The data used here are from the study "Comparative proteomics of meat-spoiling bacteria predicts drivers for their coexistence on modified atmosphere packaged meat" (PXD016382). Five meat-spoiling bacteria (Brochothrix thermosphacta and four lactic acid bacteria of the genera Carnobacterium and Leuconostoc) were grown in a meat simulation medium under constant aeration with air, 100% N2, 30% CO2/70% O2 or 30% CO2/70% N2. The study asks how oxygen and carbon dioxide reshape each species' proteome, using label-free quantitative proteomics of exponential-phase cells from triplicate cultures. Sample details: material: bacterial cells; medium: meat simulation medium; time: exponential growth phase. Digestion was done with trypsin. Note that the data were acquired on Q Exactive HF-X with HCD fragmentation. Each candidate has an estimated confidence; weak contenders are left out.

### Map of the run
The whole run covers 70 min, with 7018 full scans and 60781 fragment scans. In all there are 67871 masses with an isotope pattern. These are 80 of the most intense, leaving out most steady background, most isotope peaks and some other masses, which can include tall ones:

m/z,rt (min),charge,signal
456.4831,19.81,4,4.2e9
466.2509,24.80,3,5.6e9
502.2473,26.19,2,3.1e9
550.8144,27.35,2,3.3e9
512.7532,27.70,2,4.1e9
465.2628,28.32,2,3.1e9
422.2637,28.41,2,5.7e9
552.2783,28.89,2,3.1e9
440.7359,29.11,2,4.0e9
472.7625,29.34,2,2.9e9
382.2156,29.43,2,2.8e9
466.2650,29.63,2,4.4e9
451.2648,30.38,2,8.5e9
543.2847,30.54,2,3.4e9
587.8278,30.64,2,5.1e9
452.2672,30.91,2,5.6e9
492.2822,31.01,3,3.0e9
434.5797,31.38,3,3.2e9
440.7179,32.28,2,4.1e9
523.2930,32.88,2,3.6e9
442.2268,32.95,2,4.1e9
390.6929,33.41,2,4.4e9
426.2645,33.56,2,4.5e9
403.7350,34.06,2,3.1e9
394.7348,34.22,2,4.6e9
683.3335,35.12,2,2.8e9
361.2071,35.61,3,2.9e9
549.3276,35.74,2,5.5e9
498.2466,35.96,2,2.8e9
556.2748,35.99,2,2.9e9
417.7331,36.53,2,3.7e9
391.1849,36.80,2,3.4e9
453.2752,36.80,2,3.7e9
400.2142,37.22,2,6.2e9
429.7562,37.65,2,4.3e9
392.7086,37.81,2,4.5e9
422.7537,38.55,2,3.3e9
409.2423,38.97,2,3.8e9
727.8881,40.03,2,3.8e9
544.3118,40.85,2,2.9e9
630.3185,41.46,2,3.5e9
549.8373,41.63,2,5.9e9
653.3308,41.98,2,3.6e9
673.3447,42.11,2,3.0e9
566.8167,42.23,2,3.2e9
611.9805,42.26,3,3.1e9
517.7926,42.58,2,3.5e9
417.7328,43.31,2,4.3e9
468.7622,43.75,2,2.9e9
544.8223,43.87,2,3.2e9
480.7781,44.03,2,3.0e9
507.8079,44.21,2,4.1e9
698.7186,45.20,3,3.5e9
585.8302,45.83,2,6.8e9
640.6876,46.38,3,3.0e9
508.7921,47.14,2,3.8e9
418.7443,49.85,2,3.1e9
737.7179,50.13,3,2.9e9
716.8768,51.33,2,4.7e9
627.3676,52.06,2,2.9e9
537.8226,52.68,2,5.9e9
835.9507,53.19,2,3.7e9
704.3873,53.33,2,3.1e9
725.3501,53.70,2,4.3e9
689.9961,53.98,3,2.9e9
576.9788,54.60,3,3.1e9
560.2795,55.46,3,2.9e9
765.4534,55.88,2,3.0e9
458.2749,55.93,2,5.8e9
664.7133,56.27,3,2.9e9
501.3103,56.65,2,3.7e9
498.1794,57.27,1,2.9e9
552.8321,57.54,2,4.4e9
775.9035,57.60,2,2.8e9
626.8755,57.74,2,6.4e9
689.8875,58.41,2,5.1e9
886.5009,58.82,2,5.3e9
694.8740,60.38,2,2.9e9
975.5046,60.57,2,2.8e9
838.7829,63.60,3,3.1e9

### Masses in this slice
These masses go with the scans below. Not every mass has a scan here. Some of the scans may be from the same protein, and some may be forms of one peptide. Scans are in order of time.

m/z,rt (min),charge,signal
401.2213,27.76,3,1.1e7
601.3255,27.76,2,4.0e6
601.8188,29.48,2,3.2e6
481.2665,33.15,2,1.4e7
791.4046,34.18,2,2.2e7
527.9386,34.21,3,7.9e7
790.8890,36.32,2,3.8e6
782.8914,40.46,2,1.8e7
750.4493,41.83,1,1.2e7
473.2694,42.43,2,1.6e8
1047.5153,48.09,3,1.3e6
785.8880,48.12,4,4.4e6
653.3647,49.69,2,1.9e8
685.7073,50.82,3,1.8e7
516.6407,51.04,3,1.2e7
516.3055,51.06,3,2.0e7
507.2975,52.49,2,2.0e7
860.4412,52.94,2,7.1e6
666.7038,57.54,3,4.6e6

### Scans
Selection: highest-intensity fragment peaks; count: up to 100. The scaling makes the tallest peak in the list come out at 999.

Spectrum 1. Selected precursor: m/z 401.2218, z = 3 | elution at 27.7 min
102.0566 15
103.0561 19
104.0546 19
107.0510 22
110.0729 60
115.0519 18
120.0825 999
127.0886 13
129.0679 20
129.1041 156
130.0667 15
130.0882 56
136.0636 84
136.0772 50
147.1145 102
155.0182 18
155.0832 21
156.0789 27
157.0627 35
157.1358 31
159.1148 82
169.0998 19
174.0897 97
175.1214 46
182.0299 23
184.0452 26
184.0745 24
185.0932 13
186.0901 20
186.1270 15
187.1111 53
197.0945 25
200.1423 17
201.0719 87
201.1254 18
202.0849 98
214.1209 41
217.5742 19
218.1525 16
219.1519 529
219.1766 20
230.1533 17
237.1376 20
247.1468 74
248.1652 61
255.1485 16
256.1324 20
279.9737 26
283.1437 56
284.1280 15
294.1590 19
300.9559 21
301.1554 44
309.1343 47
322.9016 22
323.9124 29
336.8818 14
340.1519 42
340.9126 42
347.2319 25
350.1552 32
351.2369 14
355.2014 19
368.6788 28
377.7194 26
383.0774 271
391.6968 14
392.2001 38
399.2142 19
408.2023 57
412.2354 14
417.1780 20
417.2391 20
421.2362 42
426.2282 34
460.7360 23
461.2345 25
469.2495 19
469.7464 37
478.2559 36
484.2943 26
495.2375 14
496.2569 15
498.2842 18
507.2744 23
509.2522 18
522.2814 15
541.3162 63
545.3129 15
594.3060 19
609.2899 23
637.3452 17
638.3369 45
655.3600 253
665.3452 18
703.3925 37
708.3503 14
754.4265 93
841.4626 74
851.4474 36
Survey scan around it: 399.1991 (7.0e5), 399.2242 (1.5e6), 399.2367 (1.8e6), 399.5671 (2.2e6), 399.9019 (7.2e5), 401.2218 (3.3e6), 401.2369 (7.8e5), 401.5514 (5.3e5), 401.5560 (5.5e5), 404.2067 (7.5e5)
Proposed sequence: FVNSVNGHVTK, firm, 99%
From: GTP diphosphokinase (KII88_00940, A0AB35FWK3)
Explained peaks: 120.0825 is immonium F; 219.1519 is a_2; 655.3600 is y_6; 129.1041 is y_1-18; 147.1145 is y_1; 202.0849 is int(NS); 174.0897 is int(NS-28); 754.4265 is y_7; 159.1148 is int(SV-28); 841.4626 is y_8; 247.1468 is b_2; 541.3162 is y_5; 248.1652 is y_2; 110.0729 is immonium H; 408.2023 is int(VNGH); 130.0882 is y_1-17; 283.1437 is int(VNS-18); 187.1111 is int(SV); 309.1343 is int(NGH); 638.3369 is y_6-17; 301.1554 is int(VNS); 421.2362 is y_8(2+); 214.1209 is int(VN); 469.7464 is y_9-17(2+); 478.2559 is y_9(2+); 484.2943 is y_4; 377.7194 is y_7(2+); 347.2319 is y_3; 184.0745 is int(NS-18); 237.1376 is int(HV); 169.0998 is int(SV-18); 469.2495 is y_9-18(2+); 294.1590 is int(GHV); 201.1254 is int(VT); 230.1533 is y_2-18; 637.3452 is y_6-18; 186.1270 is int(VN-28); 412.2354 is y_8-18(2+)

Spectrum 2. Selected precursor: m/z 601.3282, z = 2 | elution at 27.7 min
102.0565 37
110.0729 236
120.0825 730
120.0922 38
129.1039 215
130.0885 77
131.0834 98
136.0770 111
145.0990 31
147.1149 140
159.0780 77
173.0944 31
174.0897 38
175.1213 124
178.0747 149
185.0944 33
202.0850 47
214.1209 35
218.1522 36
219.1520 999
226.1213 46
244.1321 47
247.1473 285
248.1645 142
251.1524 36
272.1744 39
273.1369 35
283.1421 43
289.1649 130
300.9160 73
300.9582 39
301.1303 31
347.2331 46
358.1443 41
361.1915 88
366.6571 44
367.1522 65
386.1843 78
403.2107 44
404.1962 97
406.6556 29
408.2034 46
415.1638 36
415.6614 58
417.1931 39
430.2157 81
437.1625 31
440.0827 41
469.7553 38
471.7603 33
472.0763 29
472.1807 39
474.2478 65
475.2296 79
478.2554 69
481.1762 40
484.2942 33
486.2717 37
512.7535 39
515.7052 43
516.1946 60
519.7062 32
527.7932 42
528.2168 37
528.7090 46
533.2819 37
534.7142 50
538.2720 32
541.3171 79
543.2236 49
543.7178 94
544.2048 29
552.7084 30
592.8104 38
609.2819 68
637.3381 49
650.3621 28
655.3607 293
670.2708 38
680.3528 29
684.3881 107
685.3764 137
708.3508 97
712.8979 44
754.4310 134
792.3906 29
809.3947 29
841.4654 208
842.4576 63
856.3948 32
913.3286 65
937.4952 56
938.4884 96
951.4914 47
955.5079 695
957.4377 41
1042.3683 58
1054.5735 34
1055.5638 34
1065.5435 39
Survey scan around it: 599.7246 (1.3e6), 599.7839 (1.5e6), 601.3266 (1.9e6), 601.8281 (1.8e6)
Same neutral mass as scan 1, at another charge and at about the same time. Shared peaks include scan 1's y_2, y_3, y_4, y_5, y_6, y_7, y_8 and y_9(2+).
Proposed sequence: FVNSVNGHVTK, firm, 99%
From: GTP diphosphokinase (KII88_00940, A0AB35FWK3)
Explained peaks: 219.1520 is a_2; 120.0825 is immonium F; 955.5079 is y_9; 655.3607 is y_6; 247.1473 is b_2; 110.0729 is immonium H; 129.1039 is y_1-18; 841.4654 is y_8; 248.1645 is y_2; 147.1149 is y_1; 754.4310 is y_7; 938.4884 is y_9-17; 361.1915 is b_3; 430.2157 is b_4-18; 541.3171 is y_5; 130.0885 is y_1-17; 478.2554 is y_9(2+); 937.4952 is y_9-18; 202.0850 is int(NS); 347.2331 is y_3; 408.2034 is int(VNGH); 527.7932 is y_10(2+); 592.8104 is p-17(2+); 174.0897 is int(NS-28); 214.1209 is int(VN); 1054.5735 is y_10; 484.2942 is y_4

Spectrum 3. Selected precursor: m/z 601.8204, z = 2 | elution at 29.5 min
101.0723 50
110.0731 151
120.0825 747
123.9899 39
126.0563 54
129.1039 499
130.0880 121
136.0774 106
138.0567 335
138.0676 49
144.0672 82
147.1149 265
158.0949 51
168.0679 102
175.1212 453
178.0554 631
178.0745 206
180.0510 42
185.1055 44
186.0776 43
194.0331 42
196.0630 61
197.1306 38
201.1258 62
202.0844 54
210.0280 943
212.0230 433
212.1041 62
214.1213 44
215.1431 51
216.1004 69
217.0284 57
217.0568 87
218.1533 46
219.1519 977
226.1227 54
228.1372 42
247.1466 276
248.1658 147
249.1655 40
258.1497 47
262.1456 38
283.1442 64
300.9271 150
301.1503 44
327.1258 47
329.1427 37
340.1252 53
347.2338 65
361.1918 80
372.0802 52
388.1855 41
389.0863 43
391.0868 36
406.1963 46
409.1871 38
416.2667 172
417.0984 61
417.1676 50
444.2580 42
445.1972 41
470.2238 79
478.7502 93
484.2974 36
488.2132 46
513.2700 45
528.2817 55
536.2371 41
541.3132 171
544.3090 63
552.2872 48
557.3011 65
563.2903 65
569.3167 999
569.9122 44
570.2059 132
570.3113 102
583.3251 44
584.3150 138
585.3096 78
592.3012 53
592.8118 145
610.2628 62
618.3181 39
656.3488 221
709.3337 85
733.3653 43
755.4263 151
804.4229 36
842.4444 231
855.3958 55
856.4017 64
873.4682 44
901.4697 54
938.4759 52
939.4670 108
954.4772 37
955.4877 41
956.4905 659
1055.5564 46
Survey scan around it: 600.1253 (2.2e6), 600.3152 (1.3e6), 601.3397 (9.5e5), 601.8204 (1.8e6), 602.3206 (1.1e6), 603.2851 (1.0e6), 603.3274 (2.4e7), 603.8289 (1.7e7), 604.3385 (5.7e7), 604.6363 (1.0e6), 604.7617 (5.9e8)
Compared with scan 1, the neutral mass is about 0.98 Da heavier. Shared peaks include that scan's b_2, y_1, y_2, y_3, y_4 and y_5. Moved by the same mass, divided by the ion's charge: that scan's y_6 to 656.3488, y_7 to 755.4263, y_8 to 842.4444, y_9(2+) to 478.7502.
Proposed sequence: FVNSVN[Deamidated]GHVTK, firm, 99%
From: GTP diphosphokinase (KII88_00940, A0AB35FWK3)
Explained peaks: 219.1519 is a_2; 120.0825 is immonium F; 956.4905 is y_9; 129.1039 is y_1-18; 247.1466 is b_2; 147.1149 is y_1; 842.4444 is y_8; 656.3488 is y_6; 541.3132 is y_5; 110.0731 is immonium H; 755.4263 is y_7; 248.1658 is y_2; 592.8118 is p-18(2+); 130.0880 is y_1-17; 939.4670 is y_9-17; 478.7502 is y_9(2+); 361.1918 is b_3; 347.2338 is y_3; 856.4017 is b_8; 528.2817 is y_10(2+); 938.4759 is y_9-18; 1055.5564 is y_10; 955.4877 is b_9; 409.1871 is int(VN[Deamidated]GH); 484.2974 is y_4

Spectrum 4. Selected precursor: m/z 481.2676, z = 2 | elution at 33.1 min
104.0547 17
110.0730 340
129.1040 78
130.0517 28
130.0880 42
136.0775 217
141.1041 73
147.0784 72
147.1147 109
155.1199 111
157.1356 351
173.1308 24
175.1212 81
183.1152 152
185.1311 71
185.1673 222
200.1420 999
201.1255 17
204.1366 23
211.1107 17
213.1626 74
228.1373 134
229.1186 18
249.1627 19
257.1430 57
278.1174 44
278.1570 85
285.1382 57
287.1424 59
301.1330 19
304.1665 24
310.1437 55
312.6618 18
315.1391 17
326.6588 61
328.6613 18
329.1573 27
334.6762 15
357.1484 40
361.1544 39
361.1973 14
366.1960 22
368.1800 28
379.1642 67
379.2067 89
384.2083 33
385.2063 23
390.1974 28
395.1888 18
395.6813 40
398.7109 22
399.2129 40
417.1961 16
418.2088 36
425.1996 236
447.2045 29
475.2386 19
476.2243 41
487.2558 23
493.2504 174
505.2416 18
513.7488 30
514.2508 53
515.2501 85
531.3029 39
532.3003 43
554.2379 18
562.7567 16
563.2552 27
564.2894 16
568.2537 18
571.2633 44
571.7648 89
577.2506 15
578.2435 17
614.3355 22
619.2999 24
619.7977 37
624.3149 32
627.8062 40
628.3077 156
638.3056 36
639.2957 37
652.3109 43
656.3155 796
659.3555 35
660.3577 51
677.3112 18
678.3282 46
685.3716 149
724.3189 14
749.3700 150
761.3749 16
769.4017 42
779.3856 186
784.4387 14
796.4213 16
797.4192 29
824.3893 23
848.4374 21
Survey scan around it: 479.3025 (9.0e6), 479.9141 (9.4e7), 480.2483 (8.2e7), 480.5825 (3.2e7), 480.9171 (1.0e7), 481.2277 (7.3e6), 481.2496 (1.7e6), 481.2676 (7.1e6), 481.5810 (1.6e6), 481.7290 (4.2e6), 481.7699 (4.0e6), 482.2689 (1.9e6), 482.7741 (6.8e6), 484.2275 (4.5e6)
Proposed sequence: LVANM[Oxidation]LER, good, 90%
From: Ribose-phosphate pyrophosphokinase (prs, A0AB35G0R1)
Explained peaks: 185.1673 is a_2; 749.3700 is y_6; 685.3716 is y_6-64; 175.1212 is y_1; 213.1626 is b_2; 287.1424 is y_2-17; 678.3282 is y_5; 769.4017 is b_7-18; 304.1665 is y_2; 614.3355 is y_5-64; 848.4374 is y_7; 104.0547 is immonium M; 564.2894 is y_4; 784.4387 is y_7-64
Probably co-isolated: HFVMHYQ (2+, m/z 481.23): 147.0784 is y_1; 285.1382 is b_2; 310.1437 is y_2; 384.2083 is b_3; 447.2045 is y_3; 515.2501 is b_4; 578.2435 is y_4; 652.3109 is b_5; 677.3112 is y_5; 824.3893 is y_6

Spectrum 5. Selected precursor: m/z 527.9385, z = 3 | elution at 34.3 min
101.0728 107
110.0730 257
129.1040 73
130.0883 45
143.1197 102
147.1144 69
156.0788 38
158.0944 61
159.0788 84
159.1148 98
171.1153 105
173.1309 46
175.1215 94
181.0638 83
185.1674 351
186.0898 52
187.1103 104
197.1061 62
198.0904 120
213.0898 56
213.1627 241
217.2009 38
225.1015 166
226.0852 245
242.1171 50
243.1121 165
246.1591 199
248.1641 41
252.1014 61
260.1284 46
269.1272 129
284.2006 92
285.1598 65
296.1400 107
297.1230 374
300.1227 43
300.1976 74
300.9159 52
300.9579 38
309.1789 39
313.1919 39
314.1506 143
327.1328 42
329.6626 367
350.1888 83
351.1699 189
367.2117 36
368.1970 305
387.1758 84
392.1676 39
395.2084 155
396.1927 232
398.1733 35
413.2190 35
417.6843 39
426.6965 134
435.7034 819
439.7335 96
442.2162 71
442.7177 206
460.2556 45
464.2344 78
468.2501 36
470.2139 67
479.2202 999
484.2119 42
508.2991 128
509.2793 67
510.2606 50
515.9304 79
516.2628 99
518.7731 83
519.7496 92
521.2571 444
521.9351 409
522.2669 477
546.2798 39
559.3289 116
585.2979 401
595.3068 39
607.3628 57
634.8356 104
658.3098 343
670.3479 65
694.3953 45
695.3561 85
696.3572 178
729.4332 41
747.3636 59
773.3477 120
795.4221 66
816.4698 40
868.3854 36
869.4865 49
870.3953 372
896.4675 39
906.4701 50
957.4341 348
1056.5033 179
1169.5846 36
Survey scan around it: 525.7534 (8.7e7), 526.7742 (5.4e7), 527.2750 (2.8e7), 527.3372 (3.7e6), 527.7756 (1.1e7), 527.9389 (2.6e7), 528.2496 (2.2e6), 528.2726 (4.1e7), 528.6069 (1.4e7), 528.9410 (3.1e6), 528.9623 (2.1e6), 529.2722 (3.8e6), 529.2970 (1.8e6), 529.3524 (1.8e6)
Proposed sequence: QNAVIVSPDHGGMTR, firm, 99%
From: Ribose-phosphate pyrophosphokinase (prs, A0AB35G0R1)
Explained peaks: 479.2202 is y_9(2+); 435.7034 is y_8(2+); 522.2669 is p-17(3+); 521.2571 is y_5; 521.9351 is p-18(3+); 585.2979 is y_11(2+); 297.1230 is b_3-17; 870.3953 is y_8; 329.6626 is y_6(2+); 185.1674 is int(VI-28); 957.4341 is y_9; 110.0730 is immonium H; 226.0852 is b_2-17; 213.1627 is int(VI); 396.1927 is b_4-17; 1056.5033 is y_10; 225.1015 is b_2-18; 243.1121 is b_2; 395.2084 is b_4-18; 314.1506 is b_3; 426.6965 is y_8-18(2+); 508.2991 is b_5-18; 773.3477 is y_7; 296.1400 is b_3-18; 101.0728 is a_1; 171.1153 is int(AV); 634.8356 is y_12(2+); 187.1103 is int(VS); 143.1197 is int(AV-28); 159.1148 is int(VS-28); 175.1215 is y_1; 519.7496 is y_10-18(2+); 284.2006 is int(AVI); 387.1758 is y_7(2+); 464.2344 is y_4; 300.1976 is int(IVS); 470.2139 is y_9-18(2+); 509.2793 is b_5-17; 285.1598 is int(NAV); 670.3479 is y_13(2+); 158.0944 is y_1-17; 607.3628 is b_6-18; 213.0898 is int(PD); 186.0898 is int(NA); 906.4701 is b_9-18; 694.3953 is b_7-18; 300.1227 is int(SPD); 1169.5846 is y_11; 413.2190 is b_4

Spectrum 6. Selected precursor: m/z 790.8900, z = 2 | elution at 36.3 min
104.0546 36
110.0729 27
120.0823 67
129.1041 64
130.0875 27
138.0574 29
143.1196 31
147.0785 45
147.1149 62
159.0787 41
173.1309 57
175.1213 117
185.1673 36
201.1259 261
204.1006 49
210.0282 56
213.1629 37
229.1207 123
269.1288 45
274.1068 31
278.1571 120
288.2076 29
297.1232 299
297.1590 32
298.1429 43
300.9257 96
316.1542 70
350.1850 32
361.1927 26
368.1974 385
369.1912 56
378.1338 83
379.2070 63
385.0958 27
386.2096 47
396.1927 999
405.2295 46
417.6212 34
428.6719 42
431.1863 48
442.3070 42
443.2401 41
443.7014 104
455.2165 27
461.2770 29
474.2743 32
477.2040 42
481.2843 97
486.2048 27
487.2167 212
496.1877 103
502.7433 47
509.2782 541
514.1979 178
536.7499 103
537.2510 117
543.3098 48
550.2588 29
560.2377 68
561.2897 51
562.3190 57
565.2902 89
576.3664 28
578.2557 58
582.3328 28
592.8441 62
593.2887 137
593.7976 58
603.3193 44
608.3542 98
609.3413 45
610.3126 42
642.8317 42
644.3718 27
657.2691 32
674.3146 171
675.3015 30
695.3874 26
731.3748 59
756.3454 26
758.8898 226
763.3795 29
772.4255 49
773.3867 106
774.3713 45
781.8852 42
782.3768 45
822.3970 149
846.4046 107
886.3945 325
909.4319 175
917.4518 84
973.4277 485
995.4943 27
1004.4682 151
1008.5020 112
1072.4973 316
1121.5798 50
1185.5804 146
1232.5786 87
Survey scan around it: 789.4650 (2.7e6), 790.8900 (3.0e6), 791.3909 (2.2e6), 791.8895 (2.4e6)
Proposed sequence: [Gln->pyro-Glu]-QNAVIVSPDHGGM[Oxidation]TR, firm, 99%
From: Ribose-phosphate pyrophosphokinase (prs, A0AB35G0R1)
Explained peaks: 396.1927 is b_4; 509.2782 is b_5; 973.4277 is y_9; 368.1974 is a_4; 886.3945 is y_8; 1072.4973 is y_10; 297.1232 is b_3; 758.8898 is p-64(2+); 487.2167 is y_9(2+); 909.4319 is y_9-64; 674.3146 is y_6; 822.3970 is y_8-64; 1185.5804 is y_11; 537.2510 is y_5; 175.1213 is y_1; 1008.5020 is y_10-64; 443.7014 is y_8(2+); 536.7499 is y_10(2+); 481.2843 is a_5; 1121.5798 is y_11-64; 782.3768 is p-17(2+); 269.1288 is a_3; 642.8317 is y_12(2+); 781.8852 is p-18(2+); 610.3126 is y_6-64; 213.1629 is int(VI); 104.0546 is immonium M; 185.1673 is int(VI-28); 110.0729 is immonium H; 455.2165 is y_9-64(2+); 695.3874 is b_7

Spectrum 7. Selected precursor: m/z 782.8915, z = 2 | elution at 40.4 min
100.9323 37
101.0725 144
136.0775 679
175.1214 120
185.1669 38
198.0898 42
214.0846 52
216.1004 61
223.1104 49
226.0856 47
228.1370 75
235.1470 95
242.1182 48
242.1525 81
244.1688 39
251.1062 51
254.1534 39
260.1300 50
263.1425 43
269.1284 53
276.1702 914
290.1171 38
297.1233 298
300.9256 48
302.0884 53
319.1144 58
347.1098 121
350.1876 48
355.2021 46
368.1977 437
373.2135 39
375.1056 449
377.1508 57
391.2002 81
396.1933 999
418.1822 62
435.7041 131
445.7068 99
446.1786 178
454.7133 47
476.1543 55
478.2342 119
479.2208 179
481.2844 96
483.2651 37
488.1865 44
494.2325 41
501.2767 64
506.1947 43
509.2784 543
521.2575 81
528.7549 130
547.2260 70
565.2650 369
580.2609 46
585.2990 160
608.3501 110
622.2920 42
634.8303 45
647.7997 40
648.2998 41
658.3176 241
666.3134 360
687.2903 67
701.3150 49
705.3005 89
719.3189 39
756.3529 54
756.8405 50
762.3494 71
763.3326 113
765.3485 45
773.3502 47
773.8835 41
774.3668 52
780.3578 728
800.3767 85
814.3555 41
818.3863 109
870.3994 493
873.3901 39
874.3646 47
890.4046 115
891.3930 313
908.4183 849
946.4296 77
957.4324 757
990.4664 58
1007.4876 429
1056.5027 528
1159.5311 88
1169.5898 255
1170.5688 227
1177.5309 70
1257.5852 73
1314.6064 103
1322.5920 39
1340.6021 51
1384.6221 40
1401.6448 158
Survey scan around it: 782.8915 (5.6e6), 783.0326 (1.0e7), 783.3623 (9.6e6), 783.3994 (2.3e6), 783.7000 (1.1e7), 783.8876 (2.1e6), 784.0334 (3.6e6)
Relative to scan 6, this peptide measures about 16.00 Da lighter. Shared peaks include scan 6's b_3, b_4, b_5 and y_1. Shifted by that mass, divided by the ion's charge: scan 6's y_5 to 521.2575, y_6 to 658.3176, y_8 to 870.3994, y_8(2+) to 435.7041, y_9 to 957.4324.
Proposed sequence: [Gln->pyro-Glu]-QNAVIVSPDHGGMTR, firm, 99%
From: Ribose-phosphate pyrophosphokinase (prs, A0AB35G0R1)
Explained peaks: 396.1933 is b_4; 276.1702 is y_2; 957.4324 is y_9; 509.2784 is b_5; 1056.5027 is y_10; 870.3994 is y_8; 368.1977 is a_4; 297.1233 is b_3; 1169.5898 is y_11; 658.3176 is y_6; 479.2208 is y_9(2+); 585.2990 is y_11(2+); 101.0725 is immonium Q; 435.7041 is y_8(2+); 528.7549 is y_10(2+); 175.1214 is y_1; 608.3501 is b_6; 481.2844 is a_5; 521.2575 is y_5; 269.1284 is a_3; 226.0856 is b_2; 773.3502 is y_7; 634.8303 is y_12(2+); 198.0898 is a_2; 773.8835 is p-18(2+)

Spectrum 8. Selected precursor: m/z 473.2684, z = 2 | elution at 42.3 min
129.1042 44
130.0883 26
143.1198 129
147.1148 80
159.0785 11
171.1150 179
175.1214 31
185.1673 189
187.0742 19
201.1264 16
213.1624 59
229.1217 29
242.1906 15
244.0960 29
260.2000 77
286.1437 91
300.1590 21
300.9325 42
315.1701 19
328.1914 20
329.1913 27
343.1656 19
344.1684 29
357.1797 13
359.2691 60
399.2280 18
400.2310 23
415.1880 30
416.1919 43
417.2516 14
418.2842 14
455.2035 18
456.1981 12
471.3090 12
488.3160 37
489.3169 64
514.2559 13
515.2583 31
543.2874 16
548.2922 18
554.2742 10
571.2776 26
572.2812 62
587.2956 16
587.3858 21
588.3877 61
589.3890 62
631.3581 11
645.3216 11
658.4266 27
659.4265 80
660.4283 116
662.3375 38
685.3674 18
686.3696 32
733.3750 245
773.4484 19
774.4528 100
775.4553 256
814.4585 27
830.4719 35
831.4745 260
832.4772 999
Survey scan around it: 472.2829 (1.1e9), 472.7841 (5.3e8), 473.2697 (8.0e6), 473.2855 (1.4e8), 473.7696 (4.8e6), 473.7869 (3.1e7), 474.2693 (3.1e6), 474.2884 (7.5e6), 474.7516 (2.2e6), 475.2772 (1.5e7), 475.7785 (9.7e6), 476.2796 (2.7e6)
Against scan 4, this peptide measures about 16.00 Da lighter. Recurring here: scan 4's b_2 and y_1. Moved by the same mass: that scan's y_4 to 548.2922, y_5 to 662.3375, y_6 to 733.3750.
Proposed sequence: LVANMLER, good, 90%
From: Ribose-phosphate pyrophosphokinase (prs, A0AB35G0R1)
Explained peaks: 733.3750 is y_6; 185.1673 is a_2; 213.1624 is b_2; 662.3375 is y_5; 175.1214 is y_1; 548.2922 is y_4; 417.2516 is y_3
Probably co-isolated: IGDAVEVLK (2+, m/z 472.28): 147.1148 is y_1; 171.1150 is b_2; 260.2000 is y_2; 286.1437 is b_3; 357.1797 is b_4; 359.2691 is y_3; 488.3160 is y_4; 587.3858 is y_5; 658.4266 is y_6; 773.4484 is y_7; 830.4719 is y_8

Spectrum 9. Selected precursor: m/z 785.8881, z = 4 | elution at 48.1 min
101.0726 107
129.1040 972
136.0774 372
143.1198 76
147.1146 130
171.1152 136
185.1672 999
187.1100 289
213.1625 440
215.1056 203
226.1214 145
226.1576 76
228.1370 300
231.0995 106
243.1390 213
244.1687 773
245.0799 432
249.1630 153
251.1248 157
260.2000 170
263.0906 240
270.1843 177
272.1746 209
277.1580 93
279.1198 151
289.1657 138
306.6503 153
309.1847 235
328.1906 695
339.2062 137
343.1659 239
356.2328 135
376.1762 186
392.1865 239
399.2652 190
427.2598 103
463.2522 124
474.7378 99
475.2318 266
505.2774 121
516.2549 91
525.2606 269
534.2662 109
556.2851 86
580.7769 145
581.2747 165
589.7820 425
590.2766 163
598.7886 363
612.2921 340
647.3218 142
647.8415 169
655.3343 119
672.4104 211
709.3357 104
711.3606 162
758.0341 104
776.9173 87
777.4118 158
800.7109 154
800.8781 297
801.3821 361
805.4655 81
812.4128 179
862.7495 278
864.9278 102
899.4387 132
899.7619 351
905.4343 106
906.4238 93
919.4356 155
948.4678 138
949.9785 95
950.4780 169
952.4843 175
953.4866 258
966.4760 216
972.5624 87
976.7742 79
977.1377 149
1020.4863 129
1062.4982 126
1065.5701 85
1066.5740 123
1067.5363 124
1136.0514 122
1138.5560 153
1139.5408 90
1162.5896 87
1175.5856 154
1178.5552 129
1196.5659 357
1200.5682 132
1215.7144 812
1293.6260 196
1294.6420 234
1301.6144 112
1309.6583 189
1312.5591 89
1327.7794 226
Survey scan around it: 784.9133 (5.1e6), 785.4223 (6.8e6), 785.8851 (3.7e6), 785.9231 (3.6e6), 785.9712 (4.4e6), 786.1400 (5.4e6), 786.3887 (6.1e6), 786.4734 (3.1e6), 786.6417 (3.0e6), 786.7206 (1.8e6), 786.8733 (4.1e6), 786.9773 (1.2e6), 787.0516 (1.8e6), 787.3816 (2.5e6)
Proposed sequence: LVDVQWENEEGLKPNYDADLTVHGENR, firm, 99%
From: GTP diphosphokinase (KII88_00940, A0AB35FWK3)
Explained peaks: 185.1672 is a_2; 328.1906 is b_3; 213.1625 is b_2; 136.0774 is immonium Y; 801.3821 is y_14(2+) M+1; 612.2921 is y_5; 800.8781 is y_14(2+); 862.7495 is y_22(3+); 475.2318 is y_4; 343.1659 is int(DVQ); 966.4760 is b_8-18; 1293.6260 is y_22(2+); 399.2652 is a_4; 812.4128 is y_7; 950.4780 is y_17(2+) M+1; 711.3606 is y_6; 800.7109 is y_21(3+); 306.6503 is y_5(2+); 289.1657 is y_2; 1200.5682 is y_21(2+); 463.2522 is y_8(2+); 1136.0514 is y_20(2+); 101.0726 is immonium Q; 905.4343 is y_23(3+); 427.2598 is b_4; 864.9278 is y_15(2+); 949.9785 is y_17(2+); 556.2851 is y_10(2+)
Probably co-isolated: EGGHTVGAGTVTEIED (2+, m/z 786.37): 263.0906 is y_2; 376.1762 is y_3; 581.2747 is b_6; 709.3357 is b_8; 1196.5659 is b_13; 1309.6583 is b_14

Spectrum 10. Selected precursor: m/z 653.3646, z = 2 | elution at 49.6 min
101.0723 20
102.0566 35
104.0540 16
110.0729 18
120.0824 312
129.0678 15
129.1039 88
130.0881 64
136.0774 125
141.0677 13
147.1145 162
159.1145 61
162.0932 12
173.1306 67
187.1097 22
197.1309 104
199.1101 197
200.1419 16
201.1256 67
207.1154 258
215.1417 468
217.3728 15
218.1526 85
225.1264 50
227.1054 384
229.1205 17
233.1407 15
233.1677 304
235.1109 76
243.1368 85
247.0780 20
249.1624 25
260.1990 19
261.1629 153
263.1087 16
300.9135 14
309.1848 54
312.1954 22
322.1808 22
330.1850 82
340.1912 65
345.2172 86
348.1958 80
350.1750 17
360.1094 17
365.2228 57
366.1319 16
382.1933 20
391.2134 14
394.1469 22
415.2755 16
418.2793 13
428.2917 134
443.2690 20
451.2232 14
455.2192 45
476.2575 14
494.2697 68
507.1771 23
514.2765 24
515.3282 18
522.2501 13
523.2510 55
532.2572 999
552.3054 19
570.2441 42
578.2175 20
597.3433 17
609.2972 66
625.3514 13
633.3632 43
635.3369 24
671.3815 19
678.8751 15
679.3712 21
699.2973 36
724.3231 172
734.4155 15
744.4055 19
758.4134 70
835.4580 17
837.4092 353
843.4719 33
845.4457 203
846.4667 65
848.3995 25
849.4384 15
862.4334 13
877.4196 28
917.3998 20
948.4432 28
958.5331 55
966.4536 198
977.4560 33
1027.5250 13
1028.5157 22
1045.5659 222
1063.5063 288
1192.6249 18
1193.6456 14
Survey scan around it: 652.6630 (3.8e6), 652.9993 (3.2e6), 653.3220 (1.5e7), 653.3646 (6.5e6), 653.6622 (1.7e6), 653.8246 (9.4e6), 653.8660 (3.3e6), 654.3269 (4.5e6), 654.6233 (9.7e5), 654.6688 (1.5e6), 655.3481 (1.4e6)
Proposed sequence: LFSLSSNEPLAK, firm, 99%
From: Ribose-phosphate pyrophosphokinase (prs, A0AB35G0R1)
Explained peaks: 120.0824 is immonium F; 233.1677 is a_2; 1045.5659 is y_10; 845.4457 is y_8; 147.1145 is y_1; 261.1629 is b_2; 428.2917 is y_4; 129.1039 is y_1-18; 218.1526 is y_2; 330.1850 is b_3-18; 348.1958 is b_3; 758.4134 is y_7; 201.1256 is y_2-17; 130.0881 is y_1-17; 958.5331 is y_9; 102.0566 is immonium E; 514.2765 is y_10-18(2+); 443.2690 is b_4-18; 671.3815 is y_6; 1192.6249 is y_11; 200.1419 is y_2-18
Probably co-isolated: ELPEIDDEFAK (2+, m/z 653.32): 243.1368 is b_2; 340.1912 is b_3; 365.2228 is y_3; 494.2697 is y_4; 609.2972 is y_5; 724.3231 is y_6; 837.4092 is y_7; 966.4536 is y_8; 1063.5063 is y_9

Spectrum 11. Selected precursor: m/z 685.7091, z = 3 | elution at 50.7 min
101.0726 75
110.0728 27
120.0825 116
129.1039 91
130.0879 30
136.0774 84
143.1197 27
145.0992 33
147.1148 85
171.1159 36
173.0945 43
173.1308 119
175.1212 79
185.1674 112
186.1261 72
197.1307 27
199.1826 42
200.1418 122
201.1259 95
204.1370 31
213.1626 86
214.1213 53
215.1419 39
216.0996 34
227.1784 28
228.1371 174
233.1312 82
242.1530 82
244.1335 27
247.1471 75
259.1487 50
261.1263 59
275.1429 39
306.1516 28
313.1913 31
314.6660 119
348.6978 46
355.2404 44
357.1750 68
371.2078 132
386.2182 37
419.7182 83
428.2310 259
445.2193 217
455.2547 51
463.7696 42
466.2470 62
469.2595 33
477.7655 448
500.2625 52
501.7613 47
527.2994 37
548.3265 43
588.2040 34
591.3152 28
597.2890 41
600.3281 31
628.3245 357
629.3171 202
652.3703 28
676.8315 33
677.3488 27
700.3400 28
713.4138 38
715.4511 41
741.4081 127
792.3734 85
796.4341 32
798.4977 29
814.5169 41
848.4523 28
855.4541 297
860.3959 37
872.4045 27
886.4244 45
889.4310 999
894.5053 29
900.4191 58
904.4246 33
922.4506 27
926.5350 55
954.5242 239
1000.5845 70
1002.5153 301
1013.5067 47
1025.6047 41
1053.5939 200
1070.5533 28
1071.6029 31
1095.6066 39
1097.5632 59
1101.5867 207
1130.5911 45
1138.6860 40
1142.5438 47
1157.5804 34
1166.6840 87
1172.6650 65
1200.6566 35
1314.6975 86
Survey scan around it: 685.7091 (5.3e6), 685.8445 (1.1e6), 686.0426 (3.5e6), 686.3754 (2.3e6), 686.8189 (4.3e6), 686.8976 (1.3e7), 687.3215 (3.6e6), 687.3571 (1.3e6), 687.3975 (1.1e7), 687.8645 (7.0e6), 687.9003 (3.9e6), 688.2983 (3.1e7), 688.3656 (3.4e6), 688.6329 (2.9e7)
Proposed sequence: RASANQINVVLPYYGYAR, firm, 99%
From: Ribose-phosphate pyrophosphokinase (prs, A0AB35G0R1)
Explained peaks: 889.4310 is y_7; 477.7655 is b_9(2+); 628.3245 is b_6; 1002.5153 is y_8; 855.4541 is b_8; 428.2310 is b_8(2+); 954.5242 is b_9; 445.2193 is y_7(2+); 1101.5867 is y_9; 629.3171 is y_5; 1053.5939 is b_10; 228.1371 is int(IN); 371.2078 is b_7(2+); 741.4081 is b_7; 200.1418 is int(IN-28); 314.6660 is b_6(2+); 185.1674 is int(VL-28); 1166.6840 is b_11; 1314.6975 is y_11; 213.1626 is int(VL); 792.3734 is y_6; 136.0774 is immonium Y; 419.7182 is b_8-17(2+); 233.1312 is int(PY-28); 242.1530 is int(QI); 175.1212 is y_1; 101.0726 is immonium Q; 186.1261 is int(NV-28); 466.2470 is y_4; 261.1263 is int(PY); 214.1213 is int(NV); 500.2625 is b_5; 501.7613 is y_8(2+); 1025.6047 is a_10; 1138.6860 is a_11; 713.4138 is a_7; 527.2994 is b_10(2+); 386.2182 is b_4; 1200.6566 is y_10; 313.1913 is int(NVV); 600.3281 is a_6; 306.1516 is b_6-17(2+); 872.4045 is y_7-17

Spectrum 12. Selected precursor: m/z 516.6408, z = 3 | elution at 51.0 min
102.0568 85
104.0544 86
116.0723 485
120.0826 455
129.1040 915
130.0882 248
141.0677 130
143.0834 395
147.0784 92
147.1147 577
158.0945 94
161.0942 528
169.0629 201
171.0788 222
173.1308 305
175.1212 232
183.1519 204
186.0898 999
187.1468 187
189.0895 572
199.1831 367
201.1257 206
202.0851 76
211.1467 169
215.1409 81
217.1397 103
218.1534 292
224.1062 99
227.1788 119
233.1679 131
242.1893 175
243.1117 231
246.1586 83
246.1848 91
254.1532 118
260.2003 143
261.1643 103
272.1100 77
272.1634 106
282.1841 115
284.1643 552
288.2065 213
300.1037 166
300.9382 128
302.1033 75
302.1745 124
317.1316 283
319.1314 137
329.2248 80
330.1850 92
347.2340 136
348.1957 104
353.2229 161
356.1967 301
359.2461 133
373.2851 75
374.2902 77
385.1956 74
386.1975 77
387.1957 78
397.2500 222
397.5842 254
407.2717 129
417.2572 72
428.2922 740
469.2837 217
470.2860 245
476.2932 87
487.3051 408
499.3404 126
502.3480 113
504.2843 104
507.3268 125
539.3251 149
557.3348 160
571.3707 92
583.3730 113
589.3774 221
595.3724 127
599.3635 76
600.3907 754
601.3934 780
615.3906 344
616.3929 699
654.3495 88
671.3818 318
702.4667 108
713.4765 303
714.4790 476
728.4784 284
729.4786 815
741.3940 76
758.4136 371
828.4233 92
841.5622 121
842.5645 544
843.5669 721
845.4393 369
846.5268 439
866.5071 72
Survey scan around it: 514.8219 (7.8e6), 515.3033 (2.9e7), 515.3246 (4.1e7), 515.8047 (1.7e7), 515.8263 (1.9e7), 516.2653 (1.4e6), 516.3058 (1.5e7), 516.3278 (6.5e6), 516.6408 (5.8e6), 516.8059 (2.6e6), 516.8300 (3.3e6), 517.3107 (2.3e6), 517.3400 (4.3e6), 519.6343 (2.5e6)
Proposed sequence: LKLFSLSSNEPLAK with an M+1 precursor, firm, 99%
From: Ribose-phosphate pyrophosphokinase (prs, A0AB35G0R1)
Explained peaks: 129.1040 is y_1-18; 428.2922 is y_4; 147.1147 is y_1; 120.0826 is immonium F; 758.4136 is y_7; 845.4393 is y_8; 671.3818 is y_6; 218.1534 is y_2; 130.0882 is y_1-17; 589.3774 is b_5; 201.1257 is y_2-17; 242.1893 is b_2; 557.3348 is y_5; 539.3251 is y_5-18; 502.3480 is b_4; 702.4667 is b_6; 828.4233 is y_8-17; 571.3707 is b_5-18; 654.3495 is y_6-17; 102.0568 is immonium E; 741.3940 is y_7-17

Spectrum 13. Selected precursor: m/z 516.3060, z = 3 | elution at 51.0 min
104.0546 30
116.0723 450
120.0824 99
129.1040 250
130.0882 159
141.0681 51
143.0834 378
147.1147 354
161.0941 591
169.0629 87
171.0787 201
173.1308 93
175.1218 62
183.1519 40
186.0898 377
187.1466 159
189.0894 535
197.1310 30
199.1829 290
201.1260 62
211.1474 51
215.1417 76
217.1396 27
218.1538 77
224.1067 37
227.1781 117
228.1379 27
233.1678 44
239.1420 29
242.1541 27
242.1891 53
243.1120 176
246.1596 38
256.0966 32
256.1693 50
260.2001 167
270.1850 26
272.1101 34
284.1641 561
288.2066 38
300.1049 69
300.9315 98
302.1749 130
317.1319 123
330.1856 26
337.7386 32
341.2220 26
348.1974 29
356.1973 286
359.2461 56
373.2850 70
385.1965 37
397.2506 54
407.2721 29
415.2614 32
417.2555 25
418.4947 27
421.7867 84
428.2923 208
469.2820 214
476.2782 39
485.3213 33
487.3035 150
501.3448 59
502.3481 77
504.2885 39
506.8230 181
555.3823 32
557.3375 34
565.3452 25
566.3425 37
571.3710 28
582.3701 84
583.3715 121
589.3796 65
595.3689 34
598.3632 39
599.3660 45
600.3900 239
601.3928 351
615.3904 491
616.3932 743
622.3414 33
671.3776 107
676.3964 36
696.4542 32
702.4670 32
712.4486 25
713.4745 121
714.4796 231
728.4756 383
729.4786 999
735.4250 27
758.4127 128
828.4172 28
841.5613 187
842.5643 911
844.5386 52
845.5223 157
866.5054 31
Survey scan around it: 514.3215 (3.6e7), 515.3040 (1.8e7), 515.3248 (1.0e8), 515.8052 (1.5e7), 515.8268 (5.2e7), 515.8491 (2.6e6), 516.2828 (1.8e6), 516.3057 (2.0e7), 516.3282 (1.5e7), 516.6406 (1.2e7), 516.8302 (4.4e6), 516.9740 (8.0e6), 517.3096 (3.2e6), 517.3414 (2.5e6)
Against scan 10, this peptide measures about 241.18 Da heavier. Recurring here: that scan's y_1, y_2, y_4, y_6 and y_7. Shifted by that mass: scan 10's b_2 to 502.3481 (b_4 here), b_3 to 589.3796 (b_5 here).
Proposed sequence: LKLFSLSSNEPLAK, good, 90%
From: Ribose-phosphate pyrophosphokinase (prs, A0AB35G0R1)
Explained peaks: 147.1147 is y_1; 129.1040 is y_1-18; 428.2923 is y_4; 130.0882 is y_1-17; 758.4127 is y_7; 671.3776 is y_6; 120.0824 is immonium F; 218.1538 is y_2; 502.3481 is b_4; 589.3796 is b_5; 201.1260 is y_2-17; 242.1891 is b_2; 557.3375 is y_5; 485.3213 is b_4-17; 702.4670 is b_6; 828.4172 is y_8-17; 571.3710 is b_5-18
Probably co-isolated: STLINQIIK (2+, m/z 515.33): 189.0894 is b_2; 260.2001 is y_2; 302.1749 is b_3; 373.2850 is y_3; 415.2614 is b_4; 501.3448 is y_4; 615.3904 is y_5; 728.4756 is y_6; 841.5613 is y_7

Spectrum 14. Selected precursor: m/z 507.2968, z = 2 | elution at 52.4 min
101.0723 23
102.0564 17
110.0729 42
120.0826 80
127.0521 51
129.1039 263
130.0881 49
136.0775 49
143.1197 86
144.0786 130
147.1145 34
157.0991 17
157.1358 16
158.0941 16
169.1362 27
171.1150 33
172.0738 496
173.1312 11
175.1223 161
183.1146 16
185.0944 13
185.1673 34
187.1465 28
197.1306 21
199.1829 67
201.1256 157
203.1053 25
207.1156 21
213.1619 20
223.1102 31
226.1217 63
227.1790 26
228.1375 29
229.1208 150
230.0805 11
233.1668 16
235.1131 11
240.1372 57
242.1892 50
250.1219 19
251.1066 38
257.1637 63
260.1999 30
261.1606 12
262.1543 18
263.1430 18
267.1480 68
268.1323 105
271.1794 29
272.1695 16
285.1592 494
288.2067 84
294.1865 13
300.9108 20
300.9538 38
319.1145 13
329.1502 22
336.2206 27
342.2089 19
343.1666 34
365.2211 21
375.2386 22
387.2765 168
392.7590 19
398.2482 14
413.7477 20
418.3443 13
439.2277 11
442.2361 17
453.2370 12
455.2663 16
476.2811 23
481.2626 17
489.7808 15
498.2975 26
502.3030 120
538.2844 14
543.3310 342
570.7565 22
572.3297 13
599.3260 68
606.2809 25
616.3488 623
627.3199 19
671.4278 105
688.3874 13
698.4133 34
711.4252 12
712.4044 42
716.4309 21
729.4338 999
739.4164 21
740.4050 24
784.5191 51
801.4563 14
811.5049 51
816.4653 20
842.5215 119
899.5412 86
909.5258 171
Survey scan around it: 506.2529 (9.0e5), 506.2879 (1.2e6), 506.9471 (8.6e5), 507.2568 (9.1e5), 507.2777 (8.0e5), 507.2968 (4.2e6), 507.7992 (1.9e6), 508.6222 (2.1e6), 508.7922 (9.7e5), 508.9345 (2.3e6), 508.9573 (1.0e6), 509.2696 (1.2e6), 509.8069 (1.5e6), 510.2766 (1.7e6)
Proposed sequence: NGLLNDVLR, firm, 99%
From: GTP diphosphokinase (KII88_00940, A0AB35FWK3)
Explained peaks: 729.4338 is y_6; 616.3488 is y_5; 172.0738 is b_2; 285.1592 is b_3; 387.2765 is y_3; 175.1223 is y_1; 144.0786 is a_2; 502.3030 is y_4; 842.5215 is y_7; 268.1323 is b_3-17; 899.5412 is y_8; 143.1197 is int(GL-28); 288.2067 is y_2; 267.1480 is b_3-18; 599.3260 is y_5-17; 199.1829 is int(LL-28); 257.1637 is a_3; 712.4044 is y_6-17; 185.1673 is int(VL-28); 343.1666 is int(LND); 171.1150 is int(GL); 271.1794 is y_2-17; 228.1375 is int(LN); 227.1790 is int(LL); 329.1502 is int(NDV); 365.2211 is y_6(2+); 213.1619 is int(VL); 627.3199 is b_6; 442.2361 is int(LNDV); 158.0941 is y_1-17; 398.2482 is b_4; 711.4252 is y_6-18; 230.0805 is int(ND)

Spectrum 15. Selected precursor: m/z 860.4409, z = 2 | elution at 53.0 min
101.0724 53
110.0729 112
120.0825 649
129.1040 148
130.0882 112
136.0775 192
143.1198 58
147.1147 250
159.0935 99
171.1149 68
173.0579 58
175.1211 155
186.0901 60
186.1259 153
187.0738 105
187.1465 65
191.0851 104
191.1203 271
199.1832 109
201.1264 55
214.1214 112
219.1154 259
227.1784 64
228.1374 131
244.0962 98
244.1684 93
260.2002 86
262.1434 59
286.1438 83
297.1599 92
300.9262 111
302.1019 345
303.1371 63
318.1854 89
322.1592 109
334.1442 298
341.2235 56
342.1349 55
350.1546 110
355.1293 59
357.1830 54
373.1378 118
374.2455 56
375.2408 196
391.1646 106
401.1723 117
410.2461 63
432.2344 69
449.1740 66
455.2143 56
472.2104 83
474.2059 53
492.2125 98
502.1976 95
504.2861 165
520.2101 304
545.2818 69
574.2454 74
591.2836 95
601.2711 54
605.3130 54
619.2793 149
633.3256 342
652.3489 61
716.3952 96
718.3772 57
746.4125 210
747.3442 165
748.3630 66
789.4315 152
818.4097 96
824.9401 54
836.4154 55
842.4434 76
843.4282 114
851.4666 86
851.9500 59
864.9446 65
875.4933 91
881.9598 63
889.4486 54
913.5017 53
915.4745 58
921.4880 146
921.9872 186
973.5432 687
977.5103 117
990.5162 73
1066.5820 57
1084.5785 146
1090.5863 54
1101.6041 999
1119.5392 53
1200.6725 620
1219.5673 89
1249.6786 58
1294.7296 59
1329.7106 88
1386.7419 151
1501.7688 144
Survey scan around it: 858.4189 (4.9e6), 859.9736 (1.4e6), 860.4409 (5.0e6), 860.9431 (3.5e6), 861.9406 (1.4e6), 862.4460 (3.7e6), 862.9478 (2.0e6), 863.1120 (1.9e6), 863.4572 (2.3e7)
Proposed sequence: FADGEVQINIEESIR, firm, 99%
From: Ribose-phosphate pyrophosphokinase (prs, A0AB35G0R1)
Explained peaks: 1101.6041 is y_9; 973.5432 is y_8; 120.0825 is immonium F; 1200.6725 is y_10; 302.1019 is int(DGE); 633.3256 is y_5; 520.2101 is b_5; 334.1442 is b_3; 191.1203 is a_2; 219.1154 is b_2; 746.4125 is y_6; 375.2408 is y_3; 747.3442 is b_7; 504.2861 is y_4; 175.1211 is y_1; 1386.7419 is y_12; 619.2793 is b_6; 1084.5785 is y_9-17; 1501.7688 is y_13; 228.1374 is int(VQ); 373.1378 is int(ADGE); 401.1723 is int(DGEV); 843.4282 is y_7-17; 391.1646 is b_4; 187.0738 is int(AD); 244.0962 is int(ADG); 492.2125 is a_5; 591.2836 is a_6; 502.1976 is b_5-18; 1329.7106 is y_11; 286.1438 is int(GEV); 842.4434 is y_7-18; 173.0579 is int(DG); 341.2235 is int(VQI); 201.1264 is int(SI); 357.1830 is int(EVQ); 601.2711 is b_6-18; 101.0724 is immonium Q

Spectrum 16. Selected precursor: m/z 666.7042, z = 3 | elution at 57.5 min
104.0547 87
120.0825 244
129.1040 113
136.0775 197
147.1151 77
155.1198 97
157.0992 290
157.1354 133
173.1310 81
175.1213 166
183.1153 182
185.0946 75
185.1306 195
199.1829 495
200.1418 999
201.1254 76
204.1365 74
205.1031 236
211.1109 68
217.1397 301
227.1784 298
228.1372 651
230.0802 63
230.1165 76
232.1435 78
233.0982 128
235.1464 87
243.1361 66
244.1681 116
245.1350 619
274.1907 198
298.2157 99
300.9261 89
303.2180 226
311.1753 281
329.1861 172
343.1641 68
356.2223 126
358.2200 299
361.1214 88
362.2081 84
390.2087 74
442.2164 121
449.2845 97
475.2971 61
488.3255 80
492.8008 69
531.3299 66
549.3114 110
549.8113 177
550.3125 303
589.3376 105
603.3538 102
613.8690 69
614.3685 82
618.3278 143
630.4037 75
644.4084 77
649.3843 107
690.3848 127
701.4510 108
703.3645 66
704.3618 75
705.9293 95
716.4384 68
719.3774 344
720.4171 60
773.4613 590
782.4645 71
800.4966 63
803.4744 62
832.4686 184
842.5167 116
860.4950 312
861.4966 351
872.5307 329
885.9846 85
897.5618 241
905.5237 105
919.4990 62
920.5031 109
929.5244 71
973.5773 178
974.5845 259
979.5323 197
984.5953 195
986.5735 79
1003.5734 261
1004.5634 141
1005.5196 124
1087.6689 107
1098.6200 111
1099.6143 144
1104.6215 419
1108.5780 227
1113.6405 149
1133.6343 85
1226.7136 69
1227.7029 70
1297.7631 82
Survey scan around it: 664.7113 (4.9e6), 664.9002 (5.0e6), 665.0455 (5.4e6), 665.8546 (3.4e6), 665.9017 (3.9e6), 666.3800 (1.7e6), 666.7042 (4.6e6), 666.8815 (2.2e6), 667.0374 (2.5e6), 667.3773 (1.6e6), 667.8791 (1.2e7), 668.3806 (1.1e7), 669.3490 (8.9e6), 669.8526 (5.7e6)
Proposed sequence: NLN[Deamidated]NMLALESPVAVIDKR, good, 85%; alternatively NLNN[Deamidated]MLALESPVAVIDKR, speculative, 15%
Same sequence; the site is what is uncertain.
From: Ribose-phosphate pyrophosphokinase (prs, A0AB35G0R1)
Explained peaks, taking the likeliest candidate: 200.1418 is a_2; 228.1372 is b_2; 897.5618 is y_8; 303.2180 is y_2; 984.5953 is y_9; 175.1213 is y_1; 1113.6405 is y_10; 649.3843 is y_12(2+); 298.2157 is int(LAL); 449.2845 is y_8(2+); 705.9293 is y_13(2+); 361.1214 is int(N[Deamidated]NM); 104.0547 is immonium M; 885.9846 is y_16(2+); 614.3685 is y_11(2+) M+1; 1297.7631 is y_12; 630.4037 is y_5; 613.8690 is y_11(2+); 1226.7136 is y_11; 492.8008 is y_9(2+); 211.1109 is b_2-17; 343.1641 is b_3; 531.3299 is y_4

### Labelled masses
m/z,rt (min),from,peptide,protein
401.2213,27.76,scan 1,FVNSVNGHVTK,GTP diphosphokinase (A0AB35FWK3)
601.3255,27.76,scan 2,FVNSVNGHVTK,GTP diphosphokinase (A0AB35FWK3)
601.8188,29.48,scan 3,FVNSVN[Deamidated]GHVTK,GTP diphosphokinase (A0AB35FWK3)
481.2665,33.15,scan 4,LVANM[Oxidation]LER,prs
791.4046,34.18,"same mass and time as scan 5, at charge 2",QNAVIVSPDHGGMTR,prs
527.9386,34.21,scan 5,QNAVIVSPDHGGMTR,prs
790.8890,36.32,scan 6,[Gln->pyro-Glu]-QNAVIVSPDHGGM[Oxidation]TR,prs
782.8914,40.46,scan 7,[Gln->pyro-Glu]-QNAVIVSPDHGGMTR,prs
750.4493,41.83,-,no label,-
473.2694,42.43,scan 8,LVANMLER,prs
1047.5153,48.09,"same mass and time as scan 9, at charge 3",LVDVQWENEEGLKPNYDADLTVHGENR,GTP diphosphokinase (A0AB35FWK3)
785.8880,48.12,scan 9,LVDVQWENEEGLKPNYDADLTVHGENR,GTP diphosphokinase (A0AB35FWK3)
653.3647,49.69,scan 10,LFSLSSNEPLAK,prs
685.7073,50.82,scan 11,RASANQINVVLPYYGYAR,prs
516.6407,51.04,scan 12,LKLFSLSSNEPLAK with an M+1 precursor,prs
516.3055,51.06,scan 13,LKLFSLSSNEPLAK,prs
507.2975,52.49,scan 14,NGLLNDVLR,GTP diphosphokinase (A0AB35FWK3)
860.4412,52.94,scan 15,FADGEVQINIEESIR,prs
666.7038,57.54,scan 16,NLN[Deamidated]NMLALESPVAVIDKR (site uncertain),prs

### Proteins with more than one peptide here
- Scans 1, 2, 3, 9 and 14: 3 peptides of GTP diphosphokinase (KII88_00940, A0AB35FWK3). These scans cover residues 653-688 and 696-706 of its 745 residues.
- Scans 4, 5, 6, 7, 8, 10, 11, 12, 13, 15 and 16: 7 peptides of Ribose-phosphate pyrophosphokinase (prs, A0AB35G0R1). These scans cover residues 6-19, 37-51, 81-98, 113-120, 166-180 and 183-200 of its 326 residues.